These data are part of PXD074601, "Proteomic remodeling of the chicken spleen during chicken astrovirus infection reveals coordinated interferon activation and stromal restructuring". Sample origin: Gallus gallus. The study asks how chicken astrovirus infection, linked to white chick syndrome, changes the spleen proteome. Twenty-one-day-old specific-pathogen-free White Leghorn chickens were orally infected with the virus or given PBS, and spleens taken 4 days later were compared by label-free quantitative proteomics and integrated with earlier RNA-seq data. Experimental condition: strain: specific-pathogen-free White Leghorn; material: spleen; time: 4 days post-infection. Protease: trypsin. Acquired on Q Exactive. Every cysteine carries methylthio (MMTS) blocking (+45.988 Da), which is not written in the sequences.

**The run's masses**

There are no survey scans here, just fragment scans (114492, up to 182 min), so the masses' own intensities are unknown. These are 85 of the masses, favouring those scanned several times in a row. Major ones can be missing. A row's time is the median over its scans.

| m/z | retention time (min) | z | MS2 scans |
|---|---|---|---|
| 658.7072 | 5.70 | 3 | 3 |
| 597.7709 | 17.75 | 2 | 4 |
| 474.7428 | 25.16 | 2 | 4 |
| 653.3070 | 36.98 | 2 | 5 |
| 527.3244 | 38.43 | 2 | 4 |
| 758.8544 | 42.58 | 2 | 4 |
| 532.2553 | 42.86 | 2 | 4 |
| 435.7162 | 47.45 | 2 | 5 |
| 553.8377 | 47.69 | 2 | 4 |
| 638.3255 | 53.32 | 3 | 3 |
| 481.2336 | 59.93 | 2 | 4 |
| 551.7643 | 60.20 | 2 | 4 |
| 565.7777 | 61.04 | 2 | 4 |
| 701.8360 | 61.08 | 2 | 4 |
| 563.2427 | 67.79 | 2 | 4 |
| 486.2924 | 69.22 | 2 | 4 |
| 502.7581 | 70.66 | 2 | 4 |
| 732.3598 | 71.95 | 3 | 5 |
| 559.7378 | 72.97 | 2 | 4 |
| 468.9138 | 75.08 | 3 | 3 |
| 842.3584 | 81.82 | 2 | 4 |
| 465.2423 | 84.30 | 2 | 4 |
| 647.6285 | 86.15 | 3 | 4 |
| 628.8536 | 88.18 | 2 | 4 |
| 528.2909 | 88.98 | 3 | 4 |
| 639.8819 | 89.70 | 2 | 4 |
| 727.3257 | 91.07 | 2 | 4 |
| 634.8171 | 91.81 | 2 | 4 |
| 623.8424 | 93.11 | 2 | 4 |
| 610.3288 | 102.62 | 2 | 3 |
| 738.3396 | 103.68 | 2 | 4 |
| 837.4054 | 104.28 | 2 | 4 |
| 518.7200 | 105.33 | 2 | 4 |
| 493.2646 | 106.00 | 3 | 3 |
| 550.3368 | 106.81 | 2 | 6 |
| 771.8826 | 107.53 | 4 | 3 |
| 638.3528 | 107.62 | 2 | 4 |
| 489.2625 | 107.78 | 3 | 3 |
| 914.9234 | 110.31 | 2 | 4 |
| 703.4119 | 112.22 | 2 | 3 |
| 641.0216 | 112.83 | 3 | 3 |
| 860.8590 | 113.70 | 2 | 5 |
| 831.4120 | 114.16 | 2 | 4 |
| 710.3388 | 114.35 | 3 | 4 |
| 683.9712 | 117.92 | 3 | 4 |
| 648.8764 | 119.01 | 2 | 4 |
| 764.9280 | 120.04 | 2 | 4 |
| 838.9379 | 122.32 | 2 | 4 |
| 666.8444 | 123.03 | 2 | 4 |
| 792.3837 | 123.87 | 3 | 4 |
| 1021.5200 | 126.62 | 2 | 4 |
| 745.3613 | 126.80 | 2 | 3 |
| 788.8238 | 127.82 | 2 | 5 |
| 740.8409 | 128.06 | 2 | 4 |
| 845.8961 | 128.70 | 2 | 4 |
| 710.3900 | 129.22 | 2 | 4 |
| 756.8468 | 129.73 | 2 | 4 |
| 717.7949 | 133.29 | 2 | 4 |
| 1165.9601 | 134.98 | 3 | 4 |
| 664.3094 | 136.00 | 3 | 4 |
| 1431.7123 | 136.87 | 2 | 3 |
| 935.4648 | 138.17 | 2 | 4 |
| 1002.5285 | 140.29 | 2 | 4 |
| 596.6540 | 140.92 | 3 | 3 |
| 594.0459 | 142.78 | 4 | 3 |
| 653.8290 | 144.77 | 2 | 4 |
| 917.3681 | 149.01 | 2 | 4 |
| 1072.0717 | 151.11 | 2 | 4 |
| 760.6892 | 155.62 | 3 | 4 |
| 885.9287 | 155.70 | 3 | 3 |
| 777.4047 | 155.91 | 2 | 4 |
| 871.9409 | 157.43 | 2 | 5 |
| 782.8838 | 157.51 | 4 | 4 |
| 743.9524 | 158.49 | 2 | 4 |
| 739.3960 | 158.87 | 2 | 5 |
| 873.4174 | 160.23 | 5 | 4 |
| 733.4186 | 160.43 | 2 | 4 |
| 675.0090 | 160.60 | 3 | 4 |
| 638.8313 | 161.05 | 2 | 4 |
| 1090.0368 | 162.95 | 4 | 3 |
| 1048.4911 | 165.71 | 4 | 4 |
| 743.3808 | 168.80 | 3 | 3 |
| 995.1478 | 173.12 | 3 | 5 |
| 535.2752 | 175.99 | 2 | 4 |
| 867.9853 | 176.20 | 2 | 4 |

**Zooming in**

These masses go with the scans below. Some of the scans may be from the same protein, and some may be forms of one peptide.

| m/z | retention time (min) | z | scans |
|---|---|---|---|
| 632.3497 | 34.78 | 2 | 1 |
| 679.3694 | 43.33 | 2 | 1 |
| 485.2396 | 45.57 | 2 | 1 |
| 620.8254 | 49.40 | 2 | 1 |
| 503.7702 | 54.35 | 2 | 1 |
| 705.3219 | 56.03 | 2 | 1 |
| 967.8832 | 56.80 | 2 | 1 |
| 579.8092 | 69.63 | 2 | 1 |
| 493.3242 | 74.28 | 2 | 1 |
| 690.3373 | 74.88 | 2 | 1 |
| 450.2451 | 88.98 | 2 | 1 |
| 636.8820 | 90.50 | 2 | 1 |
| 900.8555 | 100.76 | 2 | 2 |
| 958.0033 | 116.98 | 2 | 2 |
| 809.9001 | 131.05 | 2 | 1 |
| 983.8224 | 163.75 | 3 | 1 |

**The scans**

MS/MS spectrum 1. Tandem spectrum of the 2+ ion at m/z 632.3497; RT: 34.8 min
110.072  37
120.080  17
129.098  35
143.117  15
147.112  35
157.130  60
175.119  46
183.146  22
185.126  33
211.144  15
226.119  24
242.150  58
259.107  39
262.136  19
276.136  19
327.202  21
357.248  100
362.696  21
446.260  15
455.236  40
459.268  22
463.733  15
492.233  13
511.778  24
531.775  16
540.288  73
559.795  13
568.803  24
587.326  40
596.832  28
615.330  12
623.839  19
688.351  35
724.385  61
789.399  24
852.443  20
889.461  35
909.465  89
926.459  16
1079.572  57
Assignments:
m/z 175.12: y1
m/z 459.27: y4
m/z 587.33: y5
m/z 724.39: y6
m/z 362.70: y6++
m/z 852.44: y7
m/z 909.47: y8
m/z 455.24: y8++
m/z 511.78: y9++
m/z 1079.57: y10
m/z 540.29: y10++
m/z 596.83: y11++
m/z 185.13: b2
m/z 242.15: b3
m/z 531.78: y10-NH3++
m/z 623.84: p-NH3++
m/z 110.07: H immonium
Top hit: ALGLGQHQNAVR 99%
Source protein: Calpain-1 catalytic subunit (O42133)
Likely co-fragmented peptide: GAPLHTPVTEDK [z=2] - y1 147.11, b3 226.12, y4 492.23, y6 688.35, y7 789.40, y8 926.46

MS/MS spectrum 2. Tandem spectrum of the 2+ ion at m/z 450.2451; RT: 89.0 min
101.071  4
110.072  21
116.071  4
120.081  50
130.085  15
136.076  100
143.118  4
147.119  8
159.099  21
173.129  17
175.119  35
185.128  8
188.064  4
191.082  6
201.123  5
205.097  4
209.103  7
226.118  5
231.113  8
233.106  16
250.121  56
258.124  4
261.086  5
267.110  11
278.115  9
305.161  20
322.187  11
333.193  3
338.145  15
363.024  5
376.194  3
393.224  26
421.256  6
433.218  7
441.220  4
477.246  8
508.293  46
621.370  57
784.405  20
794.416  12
Assignments:
m/z 175.12: y1
m/z 322.19: y2
m/z 421.26: y3
m/z 508.29: y4
m/z 621.37: y5
m/z 278.12: b2
m/z 305.16: y2-NH3
m/z 261.09: b2-NH3
m/z 250.12: a2
m/z 173.13: int LS-CO
m/z 201.12: int LS
m/z 120.08: F immonium
m/z 136.08: Y immonium
Top hit: NYLSVFR selected as M+1 99%
Source protein: Calpain-1 catalytic subunit (O42133)

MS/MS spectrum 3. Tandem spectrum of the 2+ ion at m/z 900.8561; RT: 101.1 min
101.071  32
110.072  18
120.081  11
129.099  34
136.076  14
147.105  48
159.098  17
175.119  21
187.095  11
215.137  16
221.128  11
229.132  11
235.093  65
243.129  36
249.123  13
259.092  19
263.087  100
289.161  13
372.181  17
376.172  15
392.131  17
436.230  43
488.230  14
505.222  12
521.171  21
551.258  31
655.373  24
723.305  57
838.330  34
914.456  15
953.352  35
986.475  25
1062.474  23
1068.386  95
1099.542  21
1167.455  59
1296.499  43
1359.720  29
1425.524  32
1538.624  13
Assignments:
m/z 175.12: y1
m/z 289.16: y3
m/z 436.23: y4
m/z 551.26: y5
m/z 723.31: y7
m/z 838.33: y8
m/z 953.35: y9
m/z 1068.39: y10
m/z 1167.46: y11
m/z 1296.50: y12
m/z 1425.52: y13
m/z 1538.62: y14
m/z 263.09: b2
m/z 376.17: b3
m/z 235.09: a2
m/z 259.09: int EE
m/z 392.13: int CLE
m/z 521.17: int CLEE
m/z 120.08: F immonium
Top hit: ICLEEVDDDGDDFGGR 99%
Source protein: Calpain-1 catalytic subunit (O42133)

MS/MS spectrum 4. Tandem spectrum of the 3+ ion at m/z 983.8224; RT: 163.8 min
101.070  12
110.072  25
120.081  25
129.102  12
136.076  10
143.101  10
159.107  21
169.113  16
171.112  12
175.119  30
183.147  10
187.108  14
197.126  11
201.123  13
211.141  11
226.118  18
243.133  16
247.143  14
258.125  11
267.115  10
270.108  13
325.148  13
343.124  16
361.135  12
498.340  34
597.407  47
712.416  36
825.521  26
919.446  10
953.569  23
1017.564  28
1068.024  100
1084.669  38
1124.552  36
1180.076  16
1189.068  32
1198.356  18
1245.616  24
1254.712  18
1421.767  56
Assignments:
m/z 175.12: y1
m/z 498.34: y4
m/z 597.41: y5
m/z 825.52: y7
m/z 953.57: y8
m/z 1254.71: y11
m/z 919.45: y16++
m/z 1068.02: y19++
m/z 1124.55: y20++
m/z 1189.07: y21++
m/z 1245.62: y22++
m/z 187.11: b2
m/z 1180.08: y21-H2O++
m/z 226.12: b3-H2O
m/z 171.11: int GL
m/z 183.15: int LP-CO
m/z 197.13: int VP
m/z 211.14: int LP
m/z 243.13: int EL
m/z 361.14: int SGSE
m/z 101.07: Q immonium
m/z 110.07: H immonium
Top hit: VSGSELELPAEHCEPAGLMQLDVPLLR 90%
Source protein: Myosin motor domain-containing protein (A0A8V1AK17)

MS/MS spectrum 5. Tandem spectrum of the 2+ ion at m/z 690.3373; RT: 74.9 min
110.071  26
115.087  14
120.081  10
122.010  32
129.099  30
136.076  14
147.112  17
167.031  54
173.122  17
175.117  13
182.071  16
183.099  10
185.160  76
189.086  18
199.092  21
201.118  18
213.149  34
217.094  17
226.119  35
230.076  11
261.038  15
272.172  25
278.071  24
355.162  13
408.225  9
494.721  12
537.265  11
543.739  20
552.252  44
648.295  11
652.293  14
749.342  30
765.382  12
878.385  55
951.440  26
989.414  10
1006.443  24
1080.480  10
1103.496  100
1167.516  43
Assignments:
m/z 147.11: y1
m/z 408.23: y3
m/z 537.27: y4
m/z 652.29: y5
m/z 765.38: y6
m/z 951.44: y8
m/z 1080.48: y9
m/z 1167.52: y10
m/z 120.08: F immonium
Top hit: VLSEGEIDENFK 99%
Source protein: Calpain-1 catalytic subunit (O42133)
Likely co-fragmented peptide: CQPQETCNLPR [z=2] - y1 175.12, y2 272.17, y5 648.30, y6 749.34, y7 878.39, y8 1006.44, y9 1103.50

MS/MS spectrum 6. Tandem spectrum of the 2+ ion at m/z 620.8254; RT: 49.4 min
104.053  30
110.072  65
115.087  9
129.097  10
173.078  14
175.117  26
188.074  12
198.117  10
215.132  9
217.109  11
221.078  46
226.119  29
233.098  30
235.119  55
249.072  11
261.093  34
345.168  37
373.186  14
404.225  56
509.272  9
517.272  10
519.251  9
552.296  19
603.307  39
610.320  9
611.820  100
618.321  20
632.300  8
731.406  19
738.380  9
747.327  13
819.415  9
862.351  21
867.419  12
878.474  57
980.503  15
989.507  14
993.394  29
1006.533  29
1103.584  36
Assignments:
m/z 175.12: y1
m/z 404.23: y4
m/z 519.25: y5
m/z 618.32: y6
m/z 731.41: y7
m/z 878.47: y8
m/z 1006.53: y9
m/z 1103.58: y10
m/z 552.30: y10++
m/z 235.12: b2
m/z 989.51: y9-NH3
m/z 217.11: b2-H2O
m/z 345.17: b3-H2O
m/z 819.42: b7-H2O
m/z 611.82: p-H2O++
m/z 226.12: int PQ
m/z 373.19: int PQF
m/z 110.07: H immonium
Top hit: HPQFIVDGATR 99%
Source protein: Calpain-1 catalytic subunit (O42133)
Likely co-fragmented peptide: MELEQTYQAK [z=2] - b2 261.09, y4 509.27, y5 610.32, y6 738.38, y7 867.42, y8 980.50

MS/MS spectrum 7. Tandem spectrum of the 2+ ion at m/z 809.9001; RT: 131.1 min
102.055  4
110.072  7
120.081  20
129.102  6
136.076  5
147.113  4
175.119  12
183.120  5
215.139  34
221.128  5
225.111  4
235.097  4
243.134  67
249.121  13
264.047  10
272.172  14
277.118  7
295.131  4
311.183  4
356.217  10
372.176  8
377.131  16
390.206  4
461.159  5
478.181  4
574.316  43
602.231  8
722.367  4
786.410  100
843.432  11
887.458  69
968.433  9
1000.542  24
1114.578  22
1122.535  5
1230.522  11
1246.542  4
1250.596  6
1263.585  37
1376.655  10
Assignments:
m/z 175.12: y1
m/z 390.21: y3
m/z 786.41: y7
m/z 887.46: y8
m/z 1000.54: y9
m/z 1114.58: y10
m/z 1263.59: y11
m/z 1376.66: y12
m/z 243.13: b2
m/z 356.22: b3
m/z 1246.54: y11-NH3
m/z 602.23: b5-NH3
m/z 215.14: a2
m/z 264.05: int CN
m/z 377.13: int ICN
m/z 478.18: int CNLT
m/z 102.06: E immonium
Top hit: LEICNLTPDALQSR 99%
Source protein: Calpain-1 catalytic subunit (O42133)

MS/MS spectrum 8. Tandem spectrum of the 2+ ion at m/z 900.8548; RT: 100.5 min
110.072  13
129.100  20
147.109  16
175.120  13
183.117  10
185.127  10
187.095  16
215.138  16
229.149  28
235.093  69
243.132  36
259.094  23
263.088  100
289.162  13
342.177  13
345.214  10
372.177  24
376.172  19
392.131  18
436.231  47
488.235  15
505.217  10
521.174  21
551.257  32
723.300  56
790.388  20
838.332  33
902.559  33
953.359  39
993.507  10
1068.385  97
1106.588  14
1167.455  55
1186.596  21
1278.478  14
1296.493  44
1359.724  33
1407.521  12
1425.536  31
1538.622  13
Same precursor as scan 3. The peaks in common include that scan's y7, y8, y9, y10, y11, y12, y13 and y14.
Assignments:
m/z 175.12: y1
m/z 289.16: y3
m/z 436.23: y4
m/z 551.26: y5
m/z 723.30: y7
m/z 838.33: y8
m/z 953.36: y9
m/z 1068.39: y10
m/z 1167.46: y11
m/z 1296.49: y12
m/z 1425.54: y13
m/z 1538.62: y14
m/z 263.09: b2
m/z 376.17: b3
m/z 505.22: b4
m/z 1278.48: y12-H2O
m/z 1407.52: y13-H2O
m/z 235.09: a2
m/z 215.14: int LE-CO
m/z 243.13: int LE
m/z 259.09: int EE
m/z 372.18: int LEE
m/z 392.13: int CLE
m/z 521.17: int CLEE
Top hit: ICLEEVDDDGDDFGGR 99%
Source protein: Calpain-1 catalytic subunit (O42133)

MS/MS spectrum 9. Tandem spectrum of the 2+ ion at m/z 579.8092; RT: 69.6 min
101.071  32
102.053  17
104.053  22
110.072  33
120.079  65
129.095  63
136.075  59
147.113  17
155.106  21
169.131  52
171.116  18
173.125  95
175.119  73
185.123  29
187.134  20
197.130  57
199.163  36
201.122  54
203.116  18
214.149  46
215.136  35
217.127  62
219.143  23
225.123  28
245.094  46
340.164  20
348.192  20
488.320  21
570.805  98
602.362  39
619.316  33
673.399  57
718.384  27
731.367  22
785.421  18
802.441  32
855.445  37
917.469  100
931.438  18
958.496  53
Assignments:
m/z 175.12: y1
m/z 488.32: y4
m/z 602.36: y5
m/z 673.40: y6
m/z 802.44: y7
m/z 917.47: y8
m/z 785.42: y7-NH3
m/z 225.12: b2-NH3
m/z 101.07: a1
m/z 570.81: p-H2O++
Top hit: QLDEANSLLR 99%
Source protein: Rho-associated protein kinase 2 (ROCK2, A0A8V0XE48)

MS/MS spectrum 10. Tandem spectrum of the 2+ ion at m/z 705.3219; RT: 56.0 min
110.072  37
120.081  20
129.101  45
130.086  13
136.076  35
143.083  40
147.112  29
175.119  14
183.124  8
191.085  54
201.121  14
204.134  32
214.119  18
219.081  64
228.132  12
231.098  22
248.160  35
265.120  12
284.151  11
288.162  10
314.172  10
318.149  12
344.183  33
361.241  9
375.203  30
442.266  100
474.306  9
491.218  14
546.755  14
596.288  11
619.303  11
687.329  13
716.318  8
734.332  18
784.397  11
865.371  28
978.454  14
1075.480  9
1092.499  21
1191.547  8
Assignments:
m/z 147.11: y1
m/z 204.13: y2
m/z 491.22: y5
m/z 619.30: y6
m/z 734.33: y7
m/z 865.37: y8
m/z 978.45: y9
m/z 1092.50: y10
m/z 546.76: y10++
m/z 596.29: y11++
m/z 219.08: b2
m/z 318.15: b3
m/z 129.10: y1-H2O
m/z 130.09: y1-NH3
m/z 716.32: y7-H2O
m/z 1075.48: y10-NH3
m/z 191.09: a2
Top hit: SMVNLMDKDGN(deam)GK 65%
Source protein: Calpain-1 catalytic subunit (O42133), if the peptide is right

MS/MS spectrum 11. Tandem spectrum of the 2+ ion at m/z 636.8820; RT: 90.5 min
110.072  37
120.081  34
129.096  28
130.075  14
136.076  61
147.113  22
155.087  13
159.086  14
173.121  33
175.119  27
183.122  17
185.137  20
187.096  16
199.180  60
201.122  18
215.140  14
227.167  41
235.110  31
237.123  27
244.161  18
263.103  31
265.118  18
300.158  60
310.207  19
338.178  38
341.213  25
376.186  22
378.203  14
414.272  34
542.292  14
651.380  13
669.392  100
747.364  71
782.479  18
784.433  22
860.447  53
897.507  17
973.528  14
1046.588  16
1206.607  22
Assignments:
m/z 147.11: y1
m/z 414.27: y4
m/z 669.39: y7
m/z 782.48: y8
m/z 1046.59: y10
m/z 201.12: y2-NH3
m/z 651.38: y7-H2O
m/z 199.18: a2
m/z 378.20: int LTY
m/z 136.08: Y immonium
Top hit: LLTYLPGTPVAK 90%
Source protein: Hydroxylysine kinase (PSMA4, A0A8V0ZRB5)

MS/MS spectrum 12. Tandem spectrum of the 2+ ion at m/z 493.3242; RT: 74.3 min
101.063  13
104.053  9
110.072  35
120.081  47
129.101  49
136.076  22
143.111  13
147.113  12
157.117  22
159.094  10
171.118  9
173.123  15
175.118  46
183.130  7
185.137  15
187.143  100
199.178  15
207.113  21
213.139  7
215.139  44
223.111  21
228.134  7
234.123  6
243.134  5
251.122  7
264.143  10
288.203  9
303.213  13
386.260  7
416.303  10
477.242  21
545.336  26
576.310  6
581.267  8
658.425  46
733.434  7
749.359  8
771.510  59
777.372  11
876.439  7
Assignments:
m/z 175.12: y1
m/z 288.20: y2
m/z 416.30: y3
m/z 545.34: y4
m/z 658.43: y5
m/z 771.51: y6
m/z 386.26: y6++
m/z 215.14: b2
m/z 187.14: a2
m/z 243.13: int LE
Top hit: TLLLEKLR 99%
Source protein: Myosin motor domain-containing protein (A0A8V1AK17)

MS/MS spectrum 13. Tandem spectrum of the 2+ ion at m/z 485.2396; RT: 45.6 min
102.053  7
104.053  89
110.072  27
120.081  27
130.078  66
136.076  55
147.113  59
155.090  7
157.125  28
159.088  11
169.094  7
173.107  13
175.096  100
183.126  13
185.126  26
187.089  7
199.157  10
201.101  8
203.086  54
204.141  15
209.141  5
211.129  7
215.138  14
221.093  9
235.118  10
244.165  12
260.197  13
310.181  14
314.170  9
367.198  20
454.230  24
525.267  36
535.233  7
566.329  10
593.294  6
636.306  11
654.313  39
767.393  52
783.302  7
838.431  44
Assignments:
m/z 147.11: y1
m/z 367.20: y3
m/z 454.23: y4
m/z 525.27: y5
m/z 654.31: y6
m/z 767.39: y7
m/z 838.43: y8
m/z 203.09: b2
m/z 221.09: int GY
m/z 314.17: int ALE
m/z 104.05: M immonium
m/z 136.08: Y immonium
Top hit: MALEASGYK 99%
Source protein: Calpain-1 catalytic subunit (O42133)

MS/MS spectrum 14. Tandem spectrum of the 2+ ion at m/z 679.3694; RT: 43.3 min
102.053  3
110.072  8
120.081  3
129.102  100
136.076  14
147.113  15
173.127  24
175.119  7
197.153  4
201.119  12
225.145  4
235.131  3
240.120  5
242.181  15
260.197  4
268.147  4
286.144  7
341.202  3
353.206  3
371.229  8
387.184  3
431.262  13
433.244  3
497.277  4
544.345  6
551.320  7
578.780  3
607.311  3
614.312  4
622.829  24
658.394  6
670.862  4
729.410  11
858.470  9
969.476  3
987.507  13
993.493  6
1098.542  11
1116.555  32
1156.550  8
Assignments:
m/z 147.11: y1
m/z 260.20: y2
m/z 431.26: y4
m/z 544.35: y5
m/z 658.39: y6
m/z 858.47: y8
m/z 987.51: y9
m/z 1116.56: y10
m/z 622.83: y11++
m/z 371.23: b3
m/z 1098.54: b10
m/z 129.10: y1-H2O
m/z 614.31: y11-NH3++
m/z 670.86: p-NH3++
Top hit: LKEEEANIGNIK 99%
Source protein: Rho-associated protein kinase 2 (ROCK2, A0A8V0XE48)

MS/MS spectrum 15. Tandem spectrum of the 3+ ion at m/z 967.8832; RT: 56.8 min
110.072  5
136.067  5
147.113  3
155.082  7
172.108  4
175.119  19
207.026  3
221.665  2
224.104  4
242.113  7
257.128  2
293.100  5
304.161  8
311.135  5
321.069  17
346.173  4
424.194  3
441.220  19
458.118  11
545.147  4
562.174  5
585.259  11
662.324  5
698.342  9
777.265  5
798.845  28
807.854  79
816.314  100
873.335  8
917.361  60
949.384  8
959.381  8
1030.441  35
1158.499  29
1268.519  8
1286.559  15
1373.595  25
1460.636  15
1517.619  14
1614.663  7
Assignments: nothing assigned
Top hit: no confident match
Several fragments fit a peptide of similar m/z: CGNPGSSQQLTPCEHER [z=2] - y1 175.12, b2 207.03, y2 304.16, b3 321.07, y3 441.22, b6 562.17, b8 777.27, y6 816.31, y7 917.36, y8 1030.44, y9 1158.50, y10 1286.56, y11 1373.60

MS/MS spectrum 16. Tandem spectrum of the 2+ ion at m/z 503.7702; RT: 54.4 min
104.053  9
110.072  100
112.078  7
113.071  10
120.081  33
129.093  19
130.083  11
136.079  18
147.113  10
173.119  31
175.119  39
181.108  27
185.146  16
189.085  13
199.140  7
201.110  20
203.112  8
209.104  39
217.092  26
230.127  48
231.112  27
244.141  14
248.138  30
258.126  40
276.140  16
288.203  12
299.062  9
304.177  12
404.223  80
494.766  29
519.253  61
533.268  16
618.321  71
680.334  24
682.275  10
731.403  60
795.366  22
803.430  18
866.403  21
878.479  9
Against scan 6, this peptide measures about 234.11 Da lighter. The peaks in common include that scan's y1, y4, y5, y6, y7 and y8.
Assignments:
m/z 175.12: y1
m/z 404.22: y4
m/z 519.25: y5
m/z 618.32: y6
m/z 731.40: y7
m/z 878.48: y8
m/z 258.13: b2-H2O
m/z 248.14: a2
m/z 494.77: p-H2O++
m/z 120.08: F immonium
Top hit: QFIVDGATR 99%
Source protein: Calpain-1 catalytic subunit (O42133)

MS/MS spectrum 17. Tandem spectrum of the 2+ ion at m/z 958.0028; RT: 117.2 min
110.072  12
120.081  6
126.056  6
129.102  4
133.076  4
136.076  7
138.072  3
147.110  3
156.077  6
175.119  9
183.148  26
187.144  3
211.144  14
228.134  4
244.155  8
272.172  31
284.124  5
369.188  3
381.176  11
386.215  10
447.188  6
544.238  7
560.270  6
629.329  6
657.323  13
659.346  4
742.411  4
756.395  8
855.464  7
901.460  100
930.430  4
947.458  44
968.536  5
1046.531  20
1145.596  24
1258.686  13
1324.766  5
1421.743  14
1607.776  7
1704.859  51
Assignments:
m/z 175.12: y1
m/z 386.22: y3
m/z 947.46: y8
m/z 1046.53: y9
m/z 1145.60: y10
m/z 1258.69: y11
m/z 1421.74: y12
m/z 1704.86: y15
m/z 901.46: y16++
m/z 211.14: b2
m/z 657.32: b6
m/z 968.54: b9
m/z 369.19: y3-NH3
m/z 930.43: y8-NH3
m/z 183.15: a2
m/z 629.33: a6
m/z 284.12: int PGE
m/z 381.18: int PPGE
m/z 447.19: int PGEY
m/z 544.24: int PPGEY
m/z 560.27: int PGEYI
m/z 120.08: F immonium
m/z 136.08: Y immonium
Top hit: LPPGEYIVVPSTFEPNR 98%
Source protein: Calpain-1 catalytic subunit (O42133)

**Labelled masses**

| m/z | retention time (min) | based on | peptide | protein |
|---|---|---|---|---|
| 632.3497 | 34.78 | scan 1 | ALGLGQHQNAVR | Calpain-1 catalytic subunit (O42133) |
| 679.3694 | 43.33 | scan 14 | LKEEEANIGNIK | ROCK2 |
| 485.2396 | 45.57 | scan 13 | MALEASGYK | Calpain-1 catalytic subunit (O42133) |
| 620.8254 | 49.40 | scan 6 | HPQFIVDGATR | Calpain-1 catalytic subunit (O42133) |
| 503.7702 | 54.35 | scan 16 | QFIVDGATR | Calpain-1 catalytic subunit (O42133) |
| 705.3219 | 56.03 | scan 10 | SMVNLMDKDGN(deam)GK (uncertain) | Calpain-1 catalytic subunit (O42133), if the peptide is right |
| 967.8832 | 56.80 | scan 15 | not assigned | - |
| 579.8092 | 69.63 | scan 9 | QLDEANSLLR | ROCK2 |
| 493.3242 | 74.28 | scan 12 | TLLLEKLR | Myosin motor domain-containing protein (A0A8V1AK17) |
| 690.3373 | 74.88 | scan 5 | VLSEGEIDENFK | Calpain-1 catalytic subunit (O42133) |
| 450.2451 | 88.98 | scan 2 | NYLSVFR selected as M+1 | Calpain-1 catalytic subunit (O42133) |
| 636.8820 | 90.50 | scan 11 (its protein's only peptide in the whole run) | LLTYLPGTPVAK | PSMA4 (rests on one peptide) |
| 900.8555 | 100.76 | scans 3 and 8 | ICLEEVDDDGDDFGGR | Calpain-1 catalytic subunit (O42133) |
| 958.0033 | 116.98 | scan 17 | LPPGEYIVVPSTFEPNR | Calpain-1 catalytic subunit (O42133) |
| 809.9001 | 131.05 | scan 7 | LEICNLTPDALQSR | Calpain-1 catalytic subunit (O42133) |
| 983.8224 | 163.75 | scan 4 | VSGSELELPAEHCEPAGLMQLDVPLLR | Myosin motor domain-containing protein (A0A8V1AK17) |

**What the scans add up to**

- Scans 1, 2, 3, 5, 6, 7, 8, 13, 16 and 17: 9 peptides of Calpain-1 catalytic subunit (O42133). These scans cover residues 25-36, 94-104, 348-361, 399-414, 490-506, 538-549, 620-626 and 643-651 of its 715 residues. Scan 10 may belong here too.
- Scans 4 and 12: 2 peptides of Myosin motor domain-containing protein (A0A8V1AK17). These scans cover residues 149-156 and 630-656 of its 728 residues.
- Scans 9 and 14: 2 peptides of Rho-associated protein kinase 2 (ROCK2, A0A8V0XE48). These scans cover residues 566-575 and 1009-1020 of its 1483 residues.